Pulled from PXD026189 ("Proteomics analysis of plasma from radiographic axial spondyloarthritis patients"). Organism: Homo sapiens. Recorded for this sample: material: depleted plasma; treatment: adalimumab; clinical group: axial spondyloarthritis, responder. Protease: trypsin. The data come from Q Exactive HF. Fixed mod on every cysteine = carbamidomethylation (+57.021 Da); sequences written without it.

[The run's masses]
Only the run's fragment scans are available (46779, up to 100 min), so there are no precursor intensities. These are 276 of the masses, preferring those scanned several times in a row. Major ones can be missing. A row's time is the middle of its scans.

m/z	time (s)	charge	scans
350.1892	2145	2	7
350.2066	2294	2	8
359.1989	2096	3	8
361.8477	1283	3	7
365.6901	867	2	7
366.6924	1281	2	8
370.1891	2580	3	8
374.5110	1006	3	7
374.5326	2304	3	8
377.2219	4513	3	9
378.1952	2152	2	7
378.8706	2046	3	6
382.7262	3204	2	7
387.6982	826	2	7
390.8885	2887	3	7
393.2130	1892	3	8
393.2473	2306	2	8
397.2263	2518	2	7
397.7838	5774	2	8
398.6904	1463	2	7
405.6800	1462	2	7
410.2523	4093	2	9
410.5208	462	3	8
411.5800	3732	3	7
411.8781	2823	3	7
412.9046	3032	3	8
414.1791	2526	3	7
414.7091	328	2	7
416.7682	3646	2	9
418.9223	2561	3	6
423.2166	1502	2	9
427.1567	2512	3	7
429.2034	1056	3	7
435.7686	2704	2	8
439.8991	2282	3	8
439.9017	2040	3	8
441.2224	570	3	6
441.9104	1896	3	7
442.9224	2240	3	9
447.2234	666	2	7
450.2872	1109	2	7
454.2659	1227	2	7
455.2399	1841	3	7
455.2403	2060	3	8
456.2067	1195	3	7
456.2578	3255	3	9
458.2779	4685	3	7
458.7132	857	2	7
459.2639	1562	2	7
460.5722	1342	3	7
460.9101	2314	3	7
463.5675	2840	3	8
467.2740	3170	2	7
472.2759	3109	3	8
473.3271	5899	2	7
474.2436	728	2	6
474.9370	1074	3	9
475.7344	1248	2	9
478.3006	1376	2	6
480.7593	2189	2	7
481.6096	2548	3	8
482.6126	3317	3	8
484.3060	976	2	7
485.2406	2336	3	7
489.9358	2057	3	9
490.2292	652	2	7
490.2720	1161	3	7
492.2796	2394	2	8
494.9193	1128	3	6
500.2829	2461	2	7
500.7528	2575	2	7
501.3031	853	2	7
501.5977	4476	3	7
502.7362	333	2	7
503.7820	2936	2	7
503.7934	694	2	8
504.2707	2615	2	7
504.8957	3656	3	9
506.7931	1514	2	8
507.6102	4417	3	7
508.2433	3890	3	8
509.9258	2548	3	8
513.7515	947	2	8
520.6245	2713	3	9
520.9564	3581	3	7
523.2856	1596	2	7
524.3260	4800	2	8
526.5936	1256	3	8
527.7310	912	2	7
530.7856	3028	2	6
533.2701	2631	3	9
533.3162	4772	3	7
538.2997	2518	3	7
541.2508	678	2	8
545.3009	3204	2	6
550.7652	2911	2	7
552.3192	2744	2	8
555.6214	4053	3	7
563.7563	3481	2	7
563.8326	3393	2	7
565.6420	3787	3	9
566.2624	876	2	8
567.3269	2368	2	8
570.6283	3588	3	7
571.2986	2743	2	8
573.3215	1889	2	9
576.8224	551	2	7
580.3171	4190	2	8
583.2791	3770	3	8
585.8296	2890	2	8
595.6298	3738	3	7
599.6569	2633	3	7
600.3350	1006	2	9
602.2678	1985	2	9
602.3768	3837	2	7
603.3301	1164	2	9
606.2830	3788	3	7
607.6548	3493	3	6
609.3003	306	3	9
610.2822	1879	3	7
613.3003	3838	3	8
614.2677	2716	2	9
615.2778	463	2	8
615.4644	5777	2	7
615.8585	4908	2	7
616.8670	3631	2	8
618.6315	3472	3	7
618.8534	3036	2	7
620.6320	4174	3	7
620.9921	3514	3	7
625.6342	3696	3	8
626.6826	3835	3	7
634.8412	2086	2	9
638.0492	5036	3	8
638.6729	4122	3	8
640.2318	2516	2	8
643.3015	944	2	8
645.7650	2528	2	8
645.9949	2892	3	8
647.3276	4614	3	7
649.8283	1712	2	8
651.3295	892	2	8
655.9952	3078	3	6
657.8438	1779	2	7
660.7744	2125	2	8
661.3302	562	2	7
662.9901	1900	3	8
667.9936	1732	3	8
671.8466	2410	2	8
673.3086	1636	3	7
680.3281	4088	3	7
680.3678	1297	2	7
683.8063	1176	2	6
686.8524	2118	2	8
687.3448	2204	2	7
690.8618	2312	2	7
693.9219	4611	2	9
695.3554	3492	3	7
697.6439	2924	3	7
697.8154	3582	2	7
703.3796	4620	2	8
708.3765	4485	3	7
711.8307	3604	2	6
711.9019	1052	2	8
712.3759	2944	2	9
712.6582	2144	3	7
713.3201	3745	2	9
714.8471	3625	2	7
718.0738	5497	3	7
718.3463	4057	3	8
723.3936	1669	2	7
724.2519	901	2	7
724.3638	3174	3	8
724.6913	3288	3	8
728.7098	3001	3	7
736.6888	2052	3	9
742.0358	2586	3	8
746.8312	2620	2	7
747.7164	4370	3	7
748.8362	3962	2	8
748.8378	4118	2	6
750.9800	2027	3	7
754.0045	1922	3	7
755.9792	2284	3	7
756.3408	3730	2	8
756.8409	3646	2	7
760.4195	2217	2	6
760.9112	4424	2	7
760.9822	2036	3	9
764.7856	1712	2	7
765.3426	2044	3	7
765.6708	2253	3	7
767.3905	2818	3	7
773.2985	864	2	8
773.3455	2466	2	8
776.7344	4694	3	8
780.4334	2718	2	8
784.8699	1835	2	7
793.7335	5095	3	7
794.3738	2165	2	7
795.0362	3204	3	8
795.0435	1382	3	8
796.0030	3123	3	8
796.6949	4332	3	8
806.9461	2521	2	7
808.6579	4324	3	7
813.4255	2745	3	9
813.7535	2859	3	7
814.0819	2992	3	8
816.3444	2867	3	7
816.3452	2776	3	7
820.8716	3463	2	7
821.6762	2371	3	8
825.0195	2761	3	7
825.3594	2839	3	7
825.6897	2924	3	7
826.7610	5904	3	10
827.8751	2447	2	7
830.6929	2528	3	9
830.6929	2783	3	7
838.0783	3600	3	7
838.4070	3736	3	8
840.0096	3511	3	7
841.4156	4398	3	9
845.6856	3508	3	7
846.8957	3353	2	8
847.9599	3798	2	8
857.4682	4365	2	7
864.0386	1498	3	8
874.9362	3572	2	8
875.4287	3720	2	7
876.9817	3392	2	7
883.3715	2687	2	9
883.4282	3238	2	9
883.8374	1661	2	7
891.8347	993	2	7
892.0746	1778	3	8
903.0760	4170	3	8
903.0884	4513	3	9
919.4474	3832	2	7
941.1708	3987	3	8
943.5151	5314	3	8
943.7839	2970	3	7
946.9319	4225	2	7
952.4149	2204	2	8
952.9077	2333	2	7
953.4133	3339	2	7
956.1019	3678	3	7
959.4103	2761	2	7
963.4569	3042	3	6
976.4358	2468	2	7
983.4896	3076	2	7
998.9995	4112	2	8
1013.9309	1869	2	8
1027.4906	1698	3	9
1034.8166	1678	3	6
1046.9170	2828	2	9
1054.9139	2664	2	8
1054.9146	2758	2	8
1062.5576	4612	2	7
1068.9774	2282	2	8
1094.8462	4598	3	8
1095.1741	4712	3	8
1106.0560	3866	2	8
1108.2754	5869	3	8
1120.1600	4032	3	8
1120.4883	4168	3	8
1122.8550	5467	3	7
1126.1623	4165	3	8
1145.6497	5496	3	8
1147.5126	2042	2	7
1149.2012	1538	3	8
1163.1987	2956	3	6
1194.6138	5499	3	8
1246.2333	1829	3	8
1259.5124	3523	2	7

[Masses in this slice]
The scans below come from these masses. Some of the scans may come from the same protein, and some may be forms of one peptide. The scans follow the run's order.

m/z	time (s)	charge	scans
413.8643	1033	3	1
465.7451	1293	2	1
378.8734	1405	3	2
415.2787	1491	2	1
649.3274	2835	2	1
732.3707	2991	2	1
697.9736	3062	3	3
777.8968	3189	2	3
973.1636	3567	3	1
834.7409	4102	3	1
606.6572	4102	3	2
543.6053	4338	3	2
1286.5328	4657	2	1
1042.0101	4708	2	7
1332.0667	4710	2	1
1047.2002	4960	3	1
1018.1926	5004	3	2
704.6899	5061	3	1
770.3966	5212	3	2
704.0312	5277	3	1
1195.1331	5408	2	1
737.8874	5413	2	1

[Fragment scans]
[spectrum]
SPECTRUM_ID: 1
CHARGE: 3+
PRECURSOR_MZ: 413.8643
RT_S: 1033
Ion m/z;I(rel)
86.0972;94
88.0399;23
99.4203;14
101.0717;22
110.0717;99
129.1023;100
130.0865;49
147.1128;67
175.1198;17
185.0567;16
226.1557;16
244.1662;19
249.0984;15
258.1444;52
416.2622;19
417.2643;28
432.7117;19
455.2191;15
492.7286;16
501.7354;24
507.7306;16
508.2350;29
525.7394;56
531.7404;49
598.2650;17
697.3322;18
Proposed sequence: not identified

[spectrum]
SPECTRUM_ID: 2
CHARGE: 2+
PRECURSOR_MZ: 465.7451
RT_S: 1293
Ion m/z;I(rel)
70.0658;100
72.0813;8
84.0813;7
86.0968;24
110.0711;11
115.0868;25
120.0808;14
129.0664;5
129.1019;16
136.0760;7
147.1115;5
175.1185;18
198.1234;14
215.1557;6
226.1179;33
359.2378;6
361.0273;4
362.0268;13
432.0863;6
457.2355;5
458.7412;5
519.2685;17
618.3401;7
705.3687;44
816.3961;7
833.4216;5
Proposed sequence: PQSVCALR, firm, 99%
Explained peaks:
70.0658: imm(P)
705.3687: y6
226.1179: b2
86.0968: imm(L/I)
175.1185: y1
519.2685: y4
198.1234: a2
72.0813: imm(V)
618.3401: y5
816.3961: y7-17
359.2378: y3
833.4216: y7

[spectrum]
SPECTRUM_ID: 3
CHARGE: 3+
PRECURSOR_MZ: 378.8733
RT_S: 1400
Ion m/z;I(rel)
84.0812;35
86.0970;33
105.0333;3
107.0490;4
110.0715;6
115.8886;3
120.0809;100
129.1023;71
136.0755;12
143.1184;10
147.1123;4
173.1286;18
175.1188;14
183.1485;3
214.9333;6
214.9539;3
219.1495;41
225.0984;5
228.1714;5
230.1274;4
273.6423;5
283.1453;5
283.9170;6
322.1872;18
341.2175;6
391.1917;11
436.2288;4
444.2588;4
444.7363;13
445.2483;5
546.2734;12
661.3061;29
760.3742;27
Proposed sequence: FVKVDSHFR, firm, 99%
Explained peaks:
120.0809: imm(F)
219.1495: a2
84.0812: imm(K-17)
661.3061: y5
760.3742: y6
322.1872: y2
175.1188: y1
444.7363: y7^2
546.2734: y4
110.0715: imm(H)
225.0984: SH internal
228.1714: VK internal
273.6423: y4^2
436.2288: y7-17^2
230.1274: y3^2

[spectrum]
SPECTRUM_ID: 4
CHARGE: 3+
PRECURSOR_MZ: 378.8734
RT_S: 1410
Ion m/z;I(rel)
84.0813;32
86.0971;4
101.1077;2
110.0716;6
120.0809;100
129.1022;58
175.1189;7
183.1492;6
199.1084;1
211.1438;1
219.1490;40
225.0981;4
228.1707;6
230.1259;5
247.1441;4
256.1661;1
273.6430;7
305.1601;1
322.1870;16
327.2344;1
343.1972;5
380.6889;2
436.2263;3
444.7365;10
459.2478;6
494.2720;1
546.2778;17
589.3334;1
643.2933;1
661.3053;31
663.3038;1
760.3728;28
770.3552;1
Same precursor as scan 3 and at about the same time. Shared peaks include that scan's y1, y2, y3^2, y4, y4^2, y5, y6 and y7^2.
Proposed sequence: FVKVDSHFR, firm, 99%
Explained peaks:
120.0809: imm(F)
219.1490: a2
84.0813: imm(K-17)
661.3053: y5
760.3728: y6
546.2778: y4
322.1870: y2
444.7365: y7^2
273.6430: y4^2
175.1189: y1
459.2478: y3
228.1707: VK internal
110.0716: imm(H)
230.1259: y3^2
343.1972: KVD internal
225.0981: SH internal
247.1441: b2
436.2263: y7-17^2
101.1077: imm(K)
380.6889: y6^2
589.3334: b5
643.2933: y5-18
305.1601: y2-17
494.2720: y8^2

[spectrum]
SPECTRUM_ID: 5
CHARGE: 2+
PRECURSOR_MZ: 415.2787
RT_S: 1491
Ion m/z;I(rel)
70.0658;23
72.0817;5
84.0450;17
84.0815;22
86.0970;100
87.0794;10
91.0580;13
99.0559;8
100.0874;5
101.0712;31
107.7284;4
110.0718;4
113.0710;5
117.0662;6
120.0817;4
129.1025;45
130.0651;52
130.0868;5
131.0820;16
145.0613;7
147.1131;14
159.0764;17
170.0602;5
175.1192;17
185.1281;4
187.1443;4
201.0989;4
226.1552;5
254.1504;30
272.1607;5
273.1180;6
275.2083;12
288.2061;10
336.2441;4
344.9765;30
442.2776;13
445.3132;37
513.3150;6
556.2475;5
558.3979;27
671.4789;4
Proposed sequence: GTLLGLKK, firm, 99%
Explained peaks:
86.0970: imm(L/I)
129.1025: y1-18
445.3132: y4
254.1504: b3-18
558.3979: y5
84.0815: imm(K-17)
159.0764: b2
131.0820: a2
147.1131: y1
275.2083: y2
130.0868: y1-17
272.1607: b3
671.4789: y6
336.2441: y6^2

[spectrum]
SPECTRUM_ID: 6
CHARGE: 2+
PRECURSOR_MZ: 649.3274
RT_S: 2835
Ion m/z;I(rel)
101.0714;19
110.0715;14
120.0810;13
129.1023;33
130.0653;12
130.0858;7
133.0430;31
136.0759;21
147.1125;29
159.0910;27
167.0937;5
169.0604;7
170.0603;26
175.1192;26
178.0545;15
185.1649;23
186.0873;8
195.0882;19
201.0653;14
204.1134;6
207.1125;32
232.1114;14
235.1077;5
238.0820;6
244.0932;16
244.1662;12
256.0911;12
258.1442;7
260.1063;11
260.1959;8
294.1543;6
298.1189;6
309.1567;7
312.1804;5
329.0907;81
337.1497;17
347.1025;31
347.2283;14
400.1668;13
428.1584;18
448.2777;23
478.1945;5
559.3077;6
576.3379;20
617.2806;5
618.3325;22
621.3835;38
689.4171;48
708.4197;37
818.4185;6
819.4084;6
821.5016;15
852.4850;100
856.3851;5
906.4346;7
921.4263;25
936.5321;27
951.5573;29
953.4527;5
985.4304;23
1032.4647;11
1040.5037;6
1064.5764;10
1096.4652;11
Proposed sequence: EGCVYLQTSLK, firm, 99%
Explained peaks:
852.4850: y7
329.0907: b3-18
689.4171: y6
129.1023: y1-18
133.0430: imm(C(cam))
347.1025: b3
951.5573: y8
147.1125: y1
448.2777: y4
136.0759: imm(Y)
576.3379: y5
101.0714: imm(Q)
428.1584: b4-18
347.2283: y3
260.1959: y2
130.0858: y1-17
169.0604: b2-18
559.3077: y5-17

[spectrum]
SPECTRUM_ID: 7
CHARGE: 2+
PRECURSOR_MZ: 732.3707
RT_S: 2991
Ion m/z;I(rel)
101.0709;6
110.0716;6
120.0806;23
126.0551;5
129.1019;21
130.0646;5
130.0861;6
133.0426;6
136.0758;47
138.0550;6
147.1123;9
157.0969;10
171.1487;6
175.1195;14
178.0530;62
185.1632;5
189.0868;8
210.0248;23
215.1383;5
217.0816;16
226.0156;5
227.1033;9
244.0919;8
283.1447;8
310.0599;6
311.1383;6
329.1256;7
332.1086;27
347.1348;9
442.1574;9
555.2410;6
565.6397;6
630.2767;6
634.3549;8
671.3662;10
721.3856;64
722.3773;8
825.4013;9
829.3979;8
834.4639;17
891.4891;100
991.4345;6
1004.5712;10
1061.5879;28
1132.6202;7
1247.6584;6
Proposed sequence: SEDAGLGISSTASLR, firm, 99%
Explained peaks:
891.4891: y9
721.3856: y7
1061.5879: y11
332.1086: b3
834.4639: y8
217.0816: b2
175.1195: y1
1004.5712: y10
442.1574: b5-18
634.3549: y6
244.0919: DAG internal
189.0868: a2
1132.6202: y12
630.2767: b7
1247.6584: y13
555.2410: b6-18

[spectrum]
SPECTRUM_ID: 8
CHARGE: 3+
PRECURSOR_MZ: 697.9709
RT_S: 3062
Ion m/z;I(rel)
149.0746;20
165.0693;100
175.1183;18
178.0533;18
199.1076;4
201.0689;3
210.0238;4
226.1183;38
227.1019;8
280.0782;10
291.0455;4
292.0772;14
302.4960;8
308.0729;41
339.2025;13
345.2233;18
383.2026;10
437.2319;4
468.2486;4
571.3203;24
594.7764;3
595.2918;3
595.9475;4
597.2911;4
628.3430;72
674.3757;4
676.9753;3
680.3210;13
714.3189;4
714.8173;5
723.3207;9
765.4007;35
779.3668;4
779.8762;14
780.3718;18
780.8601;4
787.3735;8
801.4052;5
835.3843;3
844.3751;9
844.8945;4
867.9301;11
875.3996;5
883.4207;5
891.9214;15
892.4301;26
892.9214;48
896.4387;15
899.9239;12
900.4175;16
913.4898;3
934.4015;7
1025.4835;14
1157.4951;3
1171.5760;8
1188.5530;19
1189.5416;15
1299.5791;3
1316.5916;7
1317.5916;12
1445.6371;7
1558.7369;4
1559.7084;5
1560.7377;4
Proposed sequence: M(ox)CPQ(deam)LQQ(deam)YEMHGPEGLR, tentative, 55% or M(ox)CPQ(deam)LQ(deam)QYEMHGPEGLR, speculative, 25% or M(ox)CPQLQQ(deam)YEMHGPEGLR isolated at M+1, speculative, 10%
Explained peaks for the leading candidate:
628.3430: y6
892.9214: y15^2
308.0729: b2
765.4007: y7
571.3203: y5
1188.5530: y10
345.2233: y3
175.1183: y1
780.3718: y13^2 iso1
896.4387: y8
779.8762: y13^2
1025.4835: y9
1317.5916: y11
383.2026: y7^2
280.0782: a2
723.3207: y12^2
844.3751: y14^2
227.1019: PQ(deam) internal
1445.6371: y12
714.8173: y12-17^2
714.3189: y12-18^2
1558.7369: y13
468.2486: PQ(deam)LQ internal
199.1076: PQ(deam)-28 internal
597.2911: PQ(deam)LQQ(deam) internal
835.3843: y14-18^2
594.7764: y10^2
1299.5791: y11-18

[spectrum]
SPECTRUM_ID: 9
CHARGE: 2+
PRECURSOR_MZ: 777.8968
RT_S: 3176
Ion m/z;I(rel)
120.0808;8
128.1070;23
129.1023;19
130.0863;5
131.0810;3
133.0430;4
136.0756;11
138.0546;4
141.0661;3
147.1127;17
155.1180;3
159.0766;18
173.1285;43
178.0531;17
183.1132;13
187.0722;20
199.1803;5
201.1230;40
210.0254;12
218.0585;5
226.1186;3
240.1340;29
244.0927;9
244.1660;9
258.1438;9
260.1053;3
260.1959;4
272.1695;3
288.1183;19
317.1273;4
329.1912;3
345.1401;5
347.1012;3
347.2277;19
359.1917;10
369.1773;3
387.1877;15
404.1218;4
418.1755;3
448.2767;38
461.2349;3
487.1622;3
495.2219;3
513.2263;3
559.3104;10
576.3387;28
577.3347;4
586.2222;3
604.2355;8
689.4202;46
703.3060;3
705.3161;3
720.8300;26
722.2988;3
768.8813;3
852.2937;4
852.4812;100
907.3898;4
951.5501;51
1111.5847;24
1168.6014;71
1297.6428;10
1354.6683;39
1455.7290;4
Compared with scan 6, the neutral mass is about 257.14 Da heavier. Shared peaks include scan 6's y1, y2, y3, y4, y5, y6, y7 and y8. Moved by the same mass: that scan's b3 to 604.2355 (b6 here).
Proposed sequence: VTGEGCVYLQTSLK, firm, 99%
Explained peaks:
852.4812: y7
1168.6014: y10
951.5501: y8
689.4202: y6
173.1285: a2
201.1230: b2
1354.6683: y12
448.2767: y4
240.1340: b3-18
576.3387: y5
1111.5847: y9
187.0722: GE internal
129.1023: y1-18
347.2277: y3
288.1183: TGE internal
159.0766: TG internal
147.1127: y1
387.1877: b4
183.1132: b2-18
136.0756: imm(Y)
559.3104: y5-17
1297.6428: y11
359.1917: a4
258.1438: b3
244.0927: GEG internal
604.2355: b6
345.1401: TGEG internal
130.0863: y1-17
218.0585: GC internal
260.1959: y2
133.0430: imm(C(cam))
1455.7290: y13
404.1218: GEGC internal
317.1273: GCV internal
586.2222: b6-18
141.0661: TG-18 internal
131.0810: TG-28 internal
768.8813: p-18^2
347.1012: EGC internal
703.3060: b7
260.1053: CV internal
369.1773: b4-18

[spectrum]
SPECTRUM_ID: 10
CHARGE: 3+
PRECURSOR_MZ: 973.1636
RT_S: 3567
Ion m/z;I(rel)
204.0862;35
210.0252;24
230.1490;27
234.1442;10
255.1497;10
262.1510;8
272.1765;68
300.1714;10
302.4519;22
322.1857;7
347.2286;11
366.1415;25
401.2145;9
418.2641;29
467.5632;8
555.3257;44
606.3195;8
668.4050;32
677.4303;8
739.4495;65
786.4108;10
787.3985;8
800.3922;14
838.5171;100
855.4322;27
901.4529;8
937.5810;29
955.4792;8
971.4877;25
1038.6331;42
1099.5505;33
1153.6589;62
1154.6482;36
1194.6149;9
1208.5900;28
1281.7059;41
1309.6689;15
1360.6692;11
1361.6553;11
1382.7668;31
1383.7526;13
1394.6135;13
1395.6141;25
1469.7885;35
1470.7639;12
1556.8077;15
Proposed sequence: WITKQ(deam)QNAQGGFSSTQDTVVALHALSK isolated at M+1, fair, 65% or WITKQQ(deam)NAQGGFSSTQ(deam)DTVVALHALSK, speculative, 5% or anything else, speculative, 30%
Explained peaks for the leading candidate:
838.5171: y8
272.1765: a2
739.4495: y7
1153.6589: y11
555.3257: y5
1038.6331: y10
1281.7059: y12
1469.7885: y14
1099.5505: b9
668.4050: y6
1382.7668: y13
937.5810: y9
418.2641: y4
230.1490: TK internal
971.4877: b8
1556.8077: y15
1360.6692: b12
347.2286: y3
234.1442: y2
300.1714: b2
786.4108: b6
401.2145: b3
1194.6149: y23^2
322.1857: ALH internal

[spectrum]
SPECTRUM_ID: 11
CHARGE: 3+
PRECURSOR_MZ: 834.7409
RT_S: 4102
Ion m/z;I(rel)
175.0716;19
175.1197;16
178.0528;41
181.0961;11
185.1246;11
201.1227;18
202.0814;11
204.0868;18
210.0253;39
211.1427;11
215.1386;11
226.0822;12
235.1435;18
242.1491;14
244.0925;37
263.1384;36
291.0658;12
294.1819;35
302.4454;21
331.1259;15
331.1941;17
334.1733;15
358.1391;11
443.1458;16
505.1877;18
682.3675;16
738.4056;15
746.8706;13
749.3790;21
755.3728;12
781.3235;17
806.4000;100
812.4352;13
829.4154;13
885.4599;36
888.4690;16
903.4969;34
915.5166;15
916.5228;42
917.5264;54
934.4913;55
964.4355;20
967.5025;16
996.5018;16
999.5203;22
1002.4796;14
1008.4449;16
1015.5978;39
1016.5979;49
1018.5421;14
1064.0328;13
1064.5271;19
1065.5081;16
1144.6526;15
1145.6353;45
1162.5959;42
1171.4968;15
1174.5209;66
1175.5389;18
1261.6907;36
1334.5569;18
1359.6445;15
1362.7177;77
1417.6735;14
Proposed sequence: SSSNEEVM(ox)FLTVQ(deam)VKGPTQEFK, firm, 98%
Explained peaks:
806.4000: y7
1362.7177: y12
934.4913: y8
1162.5959: y10
244.0925: b3-18
1261.6907: y11
885.4599: y15^2
294.1819: y2
999.5203: y17^2
749.3790: y6
175.0716: b2
1064.5271: y18^2 iso1
505.1877: b5
738.4056: y13^2
331.1259: SNE internal
1064.0328: y18^2
358.1391: b4-18

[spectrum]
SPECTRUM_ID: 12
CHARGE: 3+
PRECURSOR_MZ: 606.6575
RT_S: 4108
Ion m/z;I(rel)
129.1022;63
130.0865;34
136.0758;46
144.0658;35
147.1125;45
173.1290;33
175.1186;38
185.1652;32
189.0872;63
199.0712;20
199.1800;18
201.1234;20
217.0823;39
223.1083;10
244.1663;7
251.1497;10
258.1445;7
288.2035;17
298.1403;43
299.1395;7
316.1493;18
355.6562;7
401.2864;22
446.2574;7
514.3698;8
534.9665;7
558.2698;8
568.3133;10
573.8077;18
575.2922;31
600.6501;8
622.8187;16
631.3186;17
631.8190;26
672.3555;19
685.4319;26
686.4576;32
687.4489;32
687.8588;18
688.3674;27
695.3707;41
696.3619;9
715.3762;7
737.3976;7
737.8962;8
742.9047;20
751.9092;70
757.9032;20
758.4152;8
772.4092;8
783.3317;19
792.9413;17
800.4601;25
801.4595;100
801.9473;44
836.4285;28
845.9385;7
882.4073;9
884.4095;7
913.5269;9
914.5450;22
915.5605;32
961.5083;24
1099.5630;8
Proposed sequence: DTVIKPLLVEPEGLEK with a calcium ion in place of two protons (+37.947 Da) (unlocalised), good, 90%
Explained peaks:
751.9092: y13^2
129.1022: y1-18
189.0872: a2
147.1125: y1
298.1403: b3-18
695.3707: y12^2
217.0823: b2
130.0865: y1-17
173.1290: TV-28 internal
575.2922: y5
836.4285: b15^2
631.8190: y11^2 iso1
742.9047: y13-18^2
201.1234: TV internal
199.0712: b2-18
672.3555: y6
316.1493: b3
573.8077: b10^2
631.3186: y11^2
792.9413: y14-17^2
622.8187: y11-17^2
568.3133: y15^3
600.6501: p-18^3
558.2698: y5-17
715.3762: b13^2
258.1445: y2-18
446.2574: y4

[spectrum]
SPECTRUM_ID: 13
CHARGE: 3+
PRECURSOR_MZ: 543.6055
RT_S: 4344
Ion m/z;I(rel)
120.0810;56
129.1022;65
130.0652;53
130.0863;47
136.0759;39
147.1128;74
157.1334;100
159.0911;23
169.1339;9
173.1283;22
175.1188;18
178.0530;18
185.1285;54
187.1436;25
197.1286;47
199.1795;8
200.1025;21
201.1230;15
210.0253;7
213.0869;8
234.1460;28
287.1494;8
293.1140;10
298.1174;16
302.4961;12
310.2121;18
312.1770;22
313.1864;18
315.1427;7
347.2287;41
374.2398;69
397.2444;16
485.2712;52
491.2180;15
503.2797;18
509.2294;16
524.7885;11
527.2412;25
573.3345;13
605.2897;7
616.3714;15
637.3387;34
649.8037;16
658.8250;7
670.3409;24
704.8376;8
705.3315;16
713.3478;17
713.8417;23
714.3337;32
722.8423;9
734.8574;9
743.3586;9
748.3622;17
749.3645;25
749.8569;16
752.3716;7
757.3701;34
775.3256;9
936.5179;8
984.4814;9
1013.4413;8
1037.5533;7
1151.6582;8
Proposed sequence: none found

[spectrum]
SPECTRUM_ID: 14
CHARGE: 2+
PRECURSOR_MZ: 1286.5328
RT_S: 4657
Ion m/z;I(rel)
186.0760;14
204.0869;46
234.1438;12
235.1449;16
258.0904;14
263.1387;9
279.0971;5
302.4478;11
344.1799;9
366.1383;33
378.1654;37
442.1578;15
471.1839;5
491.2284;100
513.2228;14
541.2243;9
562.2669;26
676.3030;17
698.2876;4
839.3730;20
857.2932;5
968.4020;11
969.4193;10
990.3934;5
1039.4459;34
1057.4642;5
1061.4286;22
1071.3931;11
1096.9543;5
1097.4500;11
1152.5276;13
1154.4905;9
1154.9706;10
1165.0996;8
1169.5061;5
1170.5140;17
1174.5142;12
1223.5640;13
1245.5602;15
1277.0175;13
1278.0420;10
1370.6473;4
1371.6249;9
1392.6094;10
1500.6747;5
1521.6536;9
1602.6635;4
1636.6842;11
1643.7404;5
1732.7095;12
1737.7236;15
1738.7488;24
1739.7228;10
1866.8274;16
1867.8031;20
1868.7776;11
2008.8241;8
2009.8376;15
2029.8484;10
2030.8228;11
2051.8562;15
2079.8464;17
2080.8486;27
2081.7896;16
Proposed sequence: VYDYYETDEFAIAEYNAPCSK + an aluminium ion in place of three protons (+23.958 Da) (site open), good, 90%
Explained peaks:
491.2284: y4
378.1654: b3
1039.4459: y9
562.2669: y5
839.3730: y7
676.3030: y6
2081.7896: b17
235.1449: a2
442.1578: YDY internal
1152.5276: y10
1223.5640: y11
234.1438: y2
1868.7776: y16
968.4020: y8
1739.7228: y15
541.2243: b4
263.1387: b2
1370.6473: y12

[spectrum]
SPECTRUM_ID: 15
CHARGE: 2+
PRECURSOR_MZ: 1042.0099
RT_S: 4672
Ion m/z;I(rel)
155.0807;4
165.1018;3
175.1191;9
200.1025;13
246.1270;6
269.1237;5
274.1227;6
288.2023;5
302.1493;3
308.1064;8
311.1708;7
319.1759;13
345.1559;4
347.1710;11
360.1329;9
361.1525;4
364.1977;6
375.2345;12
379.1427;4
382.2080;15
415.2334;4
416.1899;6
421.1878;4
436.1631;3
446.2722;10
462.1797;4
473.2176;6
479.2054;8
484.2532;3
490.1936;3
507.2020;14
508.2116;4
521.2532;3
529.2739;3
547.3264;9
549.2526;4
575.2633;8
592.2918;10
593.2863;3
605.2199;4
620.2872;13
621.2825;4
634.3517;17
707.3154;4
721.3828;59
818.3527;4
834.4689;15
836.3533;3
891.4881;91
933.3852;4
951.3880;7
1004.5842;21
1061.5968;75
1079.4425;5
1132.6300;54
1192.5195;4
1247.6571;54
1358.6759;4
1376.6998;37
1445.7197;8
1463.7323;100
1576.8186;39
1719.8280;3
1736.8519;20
Compared with scan 7, this peptide measures about 619.28 Da heavier. Recurring here: scan 7's y1, y6, y7, y8, y9, y11, y12 and y13. Moved by the same mass: that scan's b2 to 836.3533 (b8 here), b3 to 951.3880 (b9 here).
Proposed sequence: AGAFCLSEDAGLGISSTASLR, firm, 99%
Explained peaks:
1463.7323: y15
891.4881: y9
1061.5968: y11
721.3828: y7
1247.6571: y13
1132.6300: y12
1576.8186: y16
1376.6998: y14
1736.8519: y17
634.3517: y6
834.4689: y8
507.2020: b5
620.2872: b6
319.1759: a4
200.1025: b3
375.2345: y3
347.1710: b4
592.2918: a6
446.2722: y4
175.1191: y1
479.2054: a5
308.1064: FC internal
1445.7197: y15-18
951.3880: b9
246.1270: CL-28 internal
274.1227: CL internal
1079.4425: b11
288.2023: y2
379.1427: AFC internal
361.1525: CLS internal
1192.5195: b12
818.3527: b8-18
707.3154: b7
933.3852: b9-18
421.1878: FCL internal
1719.8280: y17-17
836.3533: b8
490.1936: CLSE internal
436.1631: GAFC internal

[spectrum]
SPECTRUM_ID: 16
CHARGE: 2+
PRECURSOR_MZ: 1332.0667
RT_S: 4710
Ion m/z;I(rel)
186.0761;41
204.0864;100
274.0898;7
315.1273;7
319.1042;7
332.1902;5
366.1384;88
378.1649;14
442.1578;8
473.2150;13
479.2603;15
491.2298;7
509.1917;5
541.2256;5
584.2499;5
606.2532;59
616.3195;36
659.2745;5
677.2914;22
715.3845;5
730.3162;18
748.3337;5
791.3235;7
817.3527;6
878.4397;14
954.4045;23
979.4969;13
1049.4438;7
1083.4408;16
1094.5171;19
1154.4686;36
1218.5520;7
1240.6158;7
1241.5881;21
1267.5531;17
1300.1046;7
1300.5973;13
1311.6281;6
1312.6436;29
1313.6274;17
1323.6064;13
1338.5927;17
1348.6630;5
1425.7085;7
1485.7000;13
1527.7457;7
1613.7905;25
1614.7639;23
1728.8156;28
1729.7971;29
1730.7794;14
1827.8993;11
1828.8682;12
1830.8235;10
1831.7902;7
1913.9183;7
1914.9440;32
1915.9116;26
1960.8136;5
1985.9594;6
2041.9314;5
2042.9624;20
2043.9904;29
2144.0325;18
Proposed sequence: VYDYYETDEFAIAEYNAPCSKD, good, 90%
Explained peaks:
606.2532: y5
1154.4686: y10
954.4045: y8
677.2914: y6
1338.5927: y12
1267.5531: y11
1083.4408: y9
378.1649: b3
791.3235: y7
541.2256: b4
659.2745: y6-18

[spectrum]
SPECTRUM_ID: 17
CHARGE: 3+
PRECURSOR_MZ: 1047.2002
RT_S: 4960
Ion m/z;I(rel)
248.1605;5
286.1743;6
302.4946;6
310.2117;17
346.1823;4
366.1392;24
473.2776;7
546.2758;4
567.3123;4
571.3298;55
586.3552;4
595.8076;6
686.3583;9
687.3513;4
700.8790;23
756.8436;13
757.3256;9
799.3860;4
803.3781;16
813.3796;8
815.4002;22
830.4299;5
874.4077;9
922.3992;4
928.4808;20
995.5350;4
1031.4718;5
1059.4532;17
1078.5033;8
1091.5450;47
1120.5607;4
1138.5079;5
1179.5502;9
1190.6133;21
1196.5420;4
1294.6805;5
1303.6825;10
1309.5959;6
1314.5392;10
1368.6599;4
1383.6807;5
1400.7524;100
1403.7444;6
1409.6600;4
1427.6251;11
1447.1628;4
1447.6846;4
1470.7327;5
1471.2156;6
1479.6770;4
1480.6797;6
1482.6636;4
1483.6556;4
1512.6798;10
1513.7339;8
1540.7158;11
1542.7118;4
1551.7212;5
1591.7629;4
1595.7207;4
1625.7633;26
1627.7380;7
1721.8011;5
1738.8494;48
Proposed sequence: VVSMDENFHPLNELIPLVYIQ(deam)DPKGNR isolated at M+1, good, 90%
Explained peaks:
1400.7524: y12
571.3298: y5
1738.8494: b15
1091.5450: y9
1625.7633: b14
700.8790: y12^2
815.4002: y7
1190.6133: y10
928.4808: y8
310.2117: PLV internal
1059.4532: b9
756.8436: b13^2
1303.6825: y11
1512.6798: b13
757.3256: b7-18
686.3583: y6
813.3796: b14^2
473.2776: PLVY internal
595.8076: y10^2
286.1743: b3
1470.7327: y25^2
1721.8011: b15-17
1138.5079: b10-18
546.2758: y9^2
346.1823: y3
586.3552: PLVYI internal
922.3992: b8
567.3123: PLNEL internal

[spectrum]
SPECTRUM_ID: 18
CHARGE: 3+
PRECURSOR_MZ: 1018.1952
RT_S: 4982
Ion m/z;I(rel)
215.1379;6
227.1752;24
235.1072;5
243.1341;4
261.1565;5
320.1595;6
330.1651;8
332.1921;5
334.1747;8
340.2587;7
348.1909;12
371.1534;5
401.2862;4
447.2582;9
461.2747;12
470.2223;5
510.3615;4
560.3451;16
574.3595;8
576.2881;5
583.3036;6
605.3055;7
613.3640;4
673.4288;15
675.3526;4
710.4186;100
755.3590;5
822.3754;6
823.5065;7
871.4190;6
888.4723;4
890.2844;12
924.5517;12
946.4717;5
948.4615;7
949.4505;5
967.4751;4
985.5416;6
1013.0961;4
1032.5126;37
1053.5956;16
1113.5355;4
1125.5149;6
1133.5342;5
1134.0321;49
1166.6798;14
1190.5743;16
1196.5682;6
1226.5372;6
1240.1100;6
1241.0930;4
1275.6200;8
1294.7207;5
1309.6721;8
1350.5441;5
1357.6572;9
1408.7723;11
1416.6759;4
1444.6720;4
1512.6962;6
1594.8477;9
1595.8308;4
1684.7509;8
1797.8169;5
Proposed sequence: LLIYAVLPTGDVIGDSAKYDVEN(deam)CLANK, good, 95%
Explained peaks:
1134.0321: y21^2
227.1752: b2
1190.5743: y22^2
673.4288: b6
461.2747: LIYA internal
348.1909: IYA internal
447.2582: IYAV internal
1684.7509: y15
334.1747: YAV internal
1275.6200: y24^2
574.3595: b5
340.2587: b3
605.3055: y5
1512.6962: y13
1226.5372: y10
1240.1100: y23^2
1125.5149: y21-17^2
470.2223: PTGDV internal
1797.8169: y16
371.1534: PTGD internal
261.1565: y2
332.1921: y3

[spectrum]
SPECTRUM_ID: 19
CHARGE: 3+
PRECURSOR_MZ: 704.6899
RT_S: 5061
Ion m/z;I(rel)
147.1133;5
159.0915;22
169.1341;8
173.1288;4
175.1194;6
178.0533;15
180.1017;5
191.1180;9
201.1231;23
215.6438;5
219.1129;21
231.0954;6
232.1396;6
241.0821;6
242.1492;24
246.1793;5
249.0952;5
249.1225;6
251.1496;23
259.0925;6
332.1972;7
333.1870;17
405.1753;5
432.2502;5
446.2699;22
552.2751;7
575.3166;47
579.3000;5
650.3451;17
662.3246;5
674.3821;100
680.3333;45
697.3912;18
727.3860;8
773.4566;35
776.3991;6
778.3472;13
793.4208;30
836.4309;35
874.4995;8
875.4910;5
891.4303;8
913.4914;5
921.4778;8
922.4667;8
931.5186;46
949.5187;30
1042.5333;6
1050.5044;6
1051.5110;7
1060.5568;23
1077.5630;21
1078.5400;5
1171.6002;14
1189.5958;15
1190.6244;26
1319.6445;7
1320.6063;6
Proposed sequence: LHTEAQIQ(deam)EEGTVVELTGR isolated at M+1, good, 90%
Explained peaks:
674.3821: y6
575.3166: y5
931.5186: y9
680.3333: b6
773.4566: y7
793.4208: b7
242.1492: QI internal
201.1231: TV internal
1060.5568: y10
251.1496: b2
446.2699: y4
333.1870: y3
1189.5958: y11
1171.6002: y11-18
874.4995: y8
922.4667: b8
1051.5110: b9
552.2751: b5
259.0925: Q(deam)E internal
241.0821: Q(deam)E-18 internal
232.1396: y2
1320.6063: b12-18
1042.5333: y10-18
231.0954: TE internal
776.3991: b7-17
175.1194: y1
662.3246: b6-18
173.1288: TV-28 internal

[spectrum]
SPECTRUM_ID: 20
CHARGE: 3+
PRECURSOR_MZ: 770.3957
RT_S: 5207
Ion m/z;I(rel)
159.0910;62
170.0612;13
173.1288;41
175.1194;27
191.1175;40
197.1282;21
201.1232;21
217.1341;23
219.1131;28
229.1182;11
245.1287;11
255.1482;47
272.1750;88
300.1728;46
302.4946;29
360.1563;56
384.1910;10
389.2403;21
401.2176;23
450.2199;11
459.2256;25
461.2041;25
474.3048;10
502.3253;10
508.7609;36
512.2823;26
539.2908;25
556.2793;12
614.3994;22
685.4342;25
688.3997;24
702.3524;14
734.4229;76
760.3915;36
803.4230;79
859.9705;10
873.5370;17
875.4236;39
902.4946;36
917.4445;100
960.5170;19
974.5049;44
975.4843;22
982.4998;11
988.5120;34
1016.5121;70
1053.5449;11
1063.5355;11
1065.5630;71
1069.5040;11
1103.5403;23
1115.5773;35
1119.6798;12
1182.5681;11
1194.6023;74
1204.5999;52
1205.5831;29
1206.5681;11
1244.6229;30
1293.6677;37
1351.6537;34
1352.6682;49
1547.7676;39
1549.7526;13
Proposed sequence: ERPGVYTNVVEYVDWILEK, firm, 99%
Explained peaks:
917.4445: b8
803.4230: y6
1194.6023: y9
1065.5630: y8
1016.5121: b9
159.0910: imm(W)
1293.6677: y10
508.7609: b9^2
902.4946: y7
1115.5773: b10
988.5120: a9
1244.6229: b11
459.2256: b8^2
539.2908: b5
688.3997: y5
389.2403: y3
702.3524: b6
450.2199: b8-18^2
502.3253: y4

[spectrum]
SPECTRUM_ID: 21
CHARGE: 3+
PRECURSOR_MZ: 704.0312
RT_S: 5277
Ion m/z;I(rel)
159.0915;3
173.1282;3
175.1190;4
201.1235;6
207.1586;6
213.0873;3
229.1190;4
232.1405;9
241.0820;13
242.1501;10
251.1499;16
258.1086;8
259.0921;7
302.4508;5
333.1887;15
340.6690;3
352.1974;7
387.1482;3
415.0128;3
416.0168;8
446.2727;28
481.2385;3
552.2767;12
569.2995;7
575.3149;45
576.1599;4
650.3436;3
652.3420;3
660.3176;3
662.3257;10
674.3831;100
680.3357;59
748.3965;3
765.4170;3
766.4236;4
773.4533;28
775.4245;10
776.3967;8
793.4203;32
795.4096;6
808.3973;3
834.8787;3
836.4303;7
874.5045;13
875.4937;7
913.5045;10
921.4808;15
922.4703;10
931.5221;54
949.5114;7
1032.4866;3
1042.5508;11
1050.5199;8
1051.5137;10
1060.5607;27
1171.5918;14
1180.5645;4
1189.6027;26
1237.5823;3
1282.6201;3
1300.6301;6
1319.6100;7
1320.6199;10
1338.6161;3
Proposed sequence: LHTEAQIQEEGTVVELTGR, firm, 99%
Explained peaks:
674.3831: y6
680.3357: b6
931.5221: y9
575.3149: y5
793.4203: b7
446.2727: y4
773.4533: y7
1060.5607: y10
1189.6027: y11
251.1499: b2
333.1887: y3
921.4808: b8
1171.5918: y11-18
874.5045: y8
241.0820: EE-18 internal
552.2767: b5
1042.5508: y10-18
242.1501: QI internal
662.3257: b6-18
913.5045: y9-18
1320.6199: b12-17
232.1405: y2
1050.5199: b9
258.1086: QE internal
776.3967: b7-17
1319.6100: b12-18
352.1974: b3
259.0921: EE internal
1300.6301: y12-17
201.1235: TV internal
229.1190: VE internal
175.1190: y1
387.1482: QEE internal
652.3420: a6
173.1282: TV-28 internal
481.2385: b4
340.6690: b6^2
660.3176: b12-18^2

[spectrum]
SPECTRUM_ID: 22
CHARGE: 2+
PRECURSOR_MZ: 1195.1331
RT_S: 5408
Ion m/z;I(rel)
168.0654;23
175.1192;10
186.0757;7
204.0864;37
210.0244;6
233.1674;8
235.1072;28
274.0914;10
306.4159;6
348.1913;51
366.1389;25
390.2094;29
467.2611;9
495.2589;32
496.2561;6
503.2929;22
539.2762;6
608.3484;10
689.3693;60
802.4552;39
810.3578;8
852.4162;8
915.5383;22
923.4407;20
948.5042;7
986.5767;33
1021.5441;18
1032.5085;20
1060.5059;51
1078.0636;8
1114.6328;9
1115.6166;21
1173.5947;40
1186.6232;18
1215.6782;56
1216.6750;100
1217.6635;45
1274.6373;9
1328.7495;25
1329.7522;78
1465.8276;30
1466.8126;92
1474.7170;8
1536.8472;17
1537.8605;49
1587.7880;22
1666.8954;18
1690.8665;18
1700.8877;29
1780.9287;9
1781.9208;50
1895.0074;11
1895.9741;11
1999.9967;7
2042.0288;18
Proposed sequence: AYIFIDEAHITQ(deam)ALIWLSQR, firm, 99%
Explained peaks:
1216.6750: y10
1466.8126: y12
1329.7522: y11
689.3693: y5
1060.5059: b9
348.1913: b3
1781.9208: y15
1537.8605: y13
1173.5947: b10
802.4552: y6
986.5767: y8
495.2589: b4
1700.8877: b15
390.2094: y3
235.1072: b2
1587.7880: b14
503.2929: y4
915.5383: y7
1115.6166: y9
923.4407: b8
1032.5085: a9
1021.5441: y17^2
1666.8954: y14
1186.6232: p-17^2
1895.0074: y16
175.1192: y1
608.3484: b5
1274.6373: b11
467.2611: a4
852.4162: b7
1474.7170: b13
1078.0636: y18^2

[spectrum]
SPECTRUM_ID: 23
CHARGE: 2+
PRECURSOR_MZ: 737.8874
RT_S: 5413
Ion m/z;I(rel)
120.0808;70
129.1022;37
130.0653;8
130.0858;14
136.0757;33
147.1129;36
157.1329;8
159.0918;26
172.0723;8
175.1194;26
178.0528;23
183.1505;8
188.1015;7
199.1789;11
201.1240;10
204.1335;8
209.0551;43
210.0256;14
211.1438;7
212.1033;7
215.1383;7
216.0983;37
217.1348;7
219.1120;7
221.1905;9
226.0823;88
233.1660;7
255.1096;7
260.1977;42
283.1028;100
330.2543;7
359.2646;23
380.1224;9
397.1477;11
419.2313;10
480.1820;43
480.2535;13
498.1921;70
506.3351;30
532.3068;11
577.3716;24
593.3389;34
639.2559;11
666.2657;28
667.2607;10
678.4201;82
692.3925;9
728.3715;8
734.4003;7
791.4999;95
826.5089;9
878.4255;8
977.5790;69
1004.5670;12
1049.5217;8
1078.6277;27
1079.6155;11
Proposed sequence: N(-nh3)QGNTWLTAFVLK, tentative, 45% or NQ(-nh3)GNTWLTAFVLK, speculative, 30% or anything else, speculative, 25%
Localization is not certain.
Explained peaks for the leading candidate:
283.1028: b3
791.4999: y7
226.0823: b2
678.4201: y6
120.0808: imm(F)
498.1921: b5
977.5790: y8
209.0551: b2-17
480.1820: b5-18
260.1977: y2
129.1022: y1-18
216.0983: NT internal
147.1129: y1
506.3351: y4
666.2657: b6-18
1078.6277: y9
159.0918: imm(W)
577.3716: y5
359.2646: y3
130.0858: y1-17
397.1477: b4
419.2313: TAFV internal
380.1224: b4-17
172.0723: GN internal
255.1096: a3
188.1015: NT-28 internal
219.1120: AF internal
215.1383: LT internal

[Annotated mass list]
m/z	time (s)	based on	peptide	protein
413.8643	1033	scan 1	not assigned	-
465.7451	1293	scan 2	PQSVCALR	A2M
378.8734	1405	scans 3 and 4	FVKVDSHFR	A2M (or a close relative)
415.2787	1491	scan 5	GTLLGLKK	A2M
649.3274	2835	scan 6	EGCVYLQTSLK	A2M
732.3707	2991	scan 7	SEDAGLGISSTASLR	A2M (or a close relative)
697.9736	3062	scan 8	M(ox)CPQ(deam)LQQ(deam)YEMHGPEGLR (modification uncertain)	A2M
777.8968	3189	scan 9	VTGEGCVYLQTSLK	A2M
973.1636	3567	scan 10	WITKQ(deam)QNAQGGFSSTQDTVVALHALSK isolated at M+1 (uncertain)	A2M, if the peptide is right
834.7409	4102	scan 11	SSSNEEVM(ox)FLTVQ(deam)VKGPTQEFK	A2M
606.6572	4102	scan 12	DTVIKPLLVEPEGLEK with a calcium ion in place of two protons (+37.947 Da) (unlocalised)	A2M
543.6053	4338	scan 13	not assigned	-
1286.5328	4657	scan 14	VYDYYETDEFAIAEYNAPCSK + an aluminium ion in place of three protons (+23.958 Da) (site open)	A2M
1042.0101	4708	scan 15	AGAFCLSEDAGLGISSTASLR	A2M (or a close relative)
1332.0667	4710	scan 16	VYDYYETDEFAIAEYNAPCSKD	A2M
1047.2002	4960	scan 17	VVSMDENFHPLNELIPLVYIQ(deam)DPKGNR isolated at M+1	A2M
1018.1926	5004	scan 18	LLIYAVLPTGDVIGDSAKYDVEN(deam)CLANK	A2M
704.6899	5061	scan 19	LHTEAQIQ(deam)EEGTVVELTGR isolated at M+1	A2M
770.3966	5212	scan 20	ERPGVYTNVVEYVDWILEK	F11
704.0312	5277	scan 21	LHTEAQIQEEGTVVELTGR	A2M
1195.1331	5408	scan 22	AYIFIDEAHITQ(deam)ALIWLSQR	A2M
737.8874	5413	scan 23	N(-nh3)QGNTWLTAFVLK (only a guess)	A2M (or a close relative), if the peptide is right

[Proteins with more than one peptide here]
- Scans 2, 3, 4, 5, 6, 7, 8, 9, 11, 12, 14, 15, 16, 17, 18, 19, 21 and 22: 16 peptides of Alpha-2-macroglobulin (A2M, P01023). These scans cover residues 94-115, 148-174, 320-338, 352-360, 485-492, 540-567, 591-598, 688-704, 767-787, 897-912, 1054-1073, 1316-1329 and 1449-1470 of its 1474 residues. 3 of the peptides could also come from a close relative. Scans 10 and 23 may belong here too.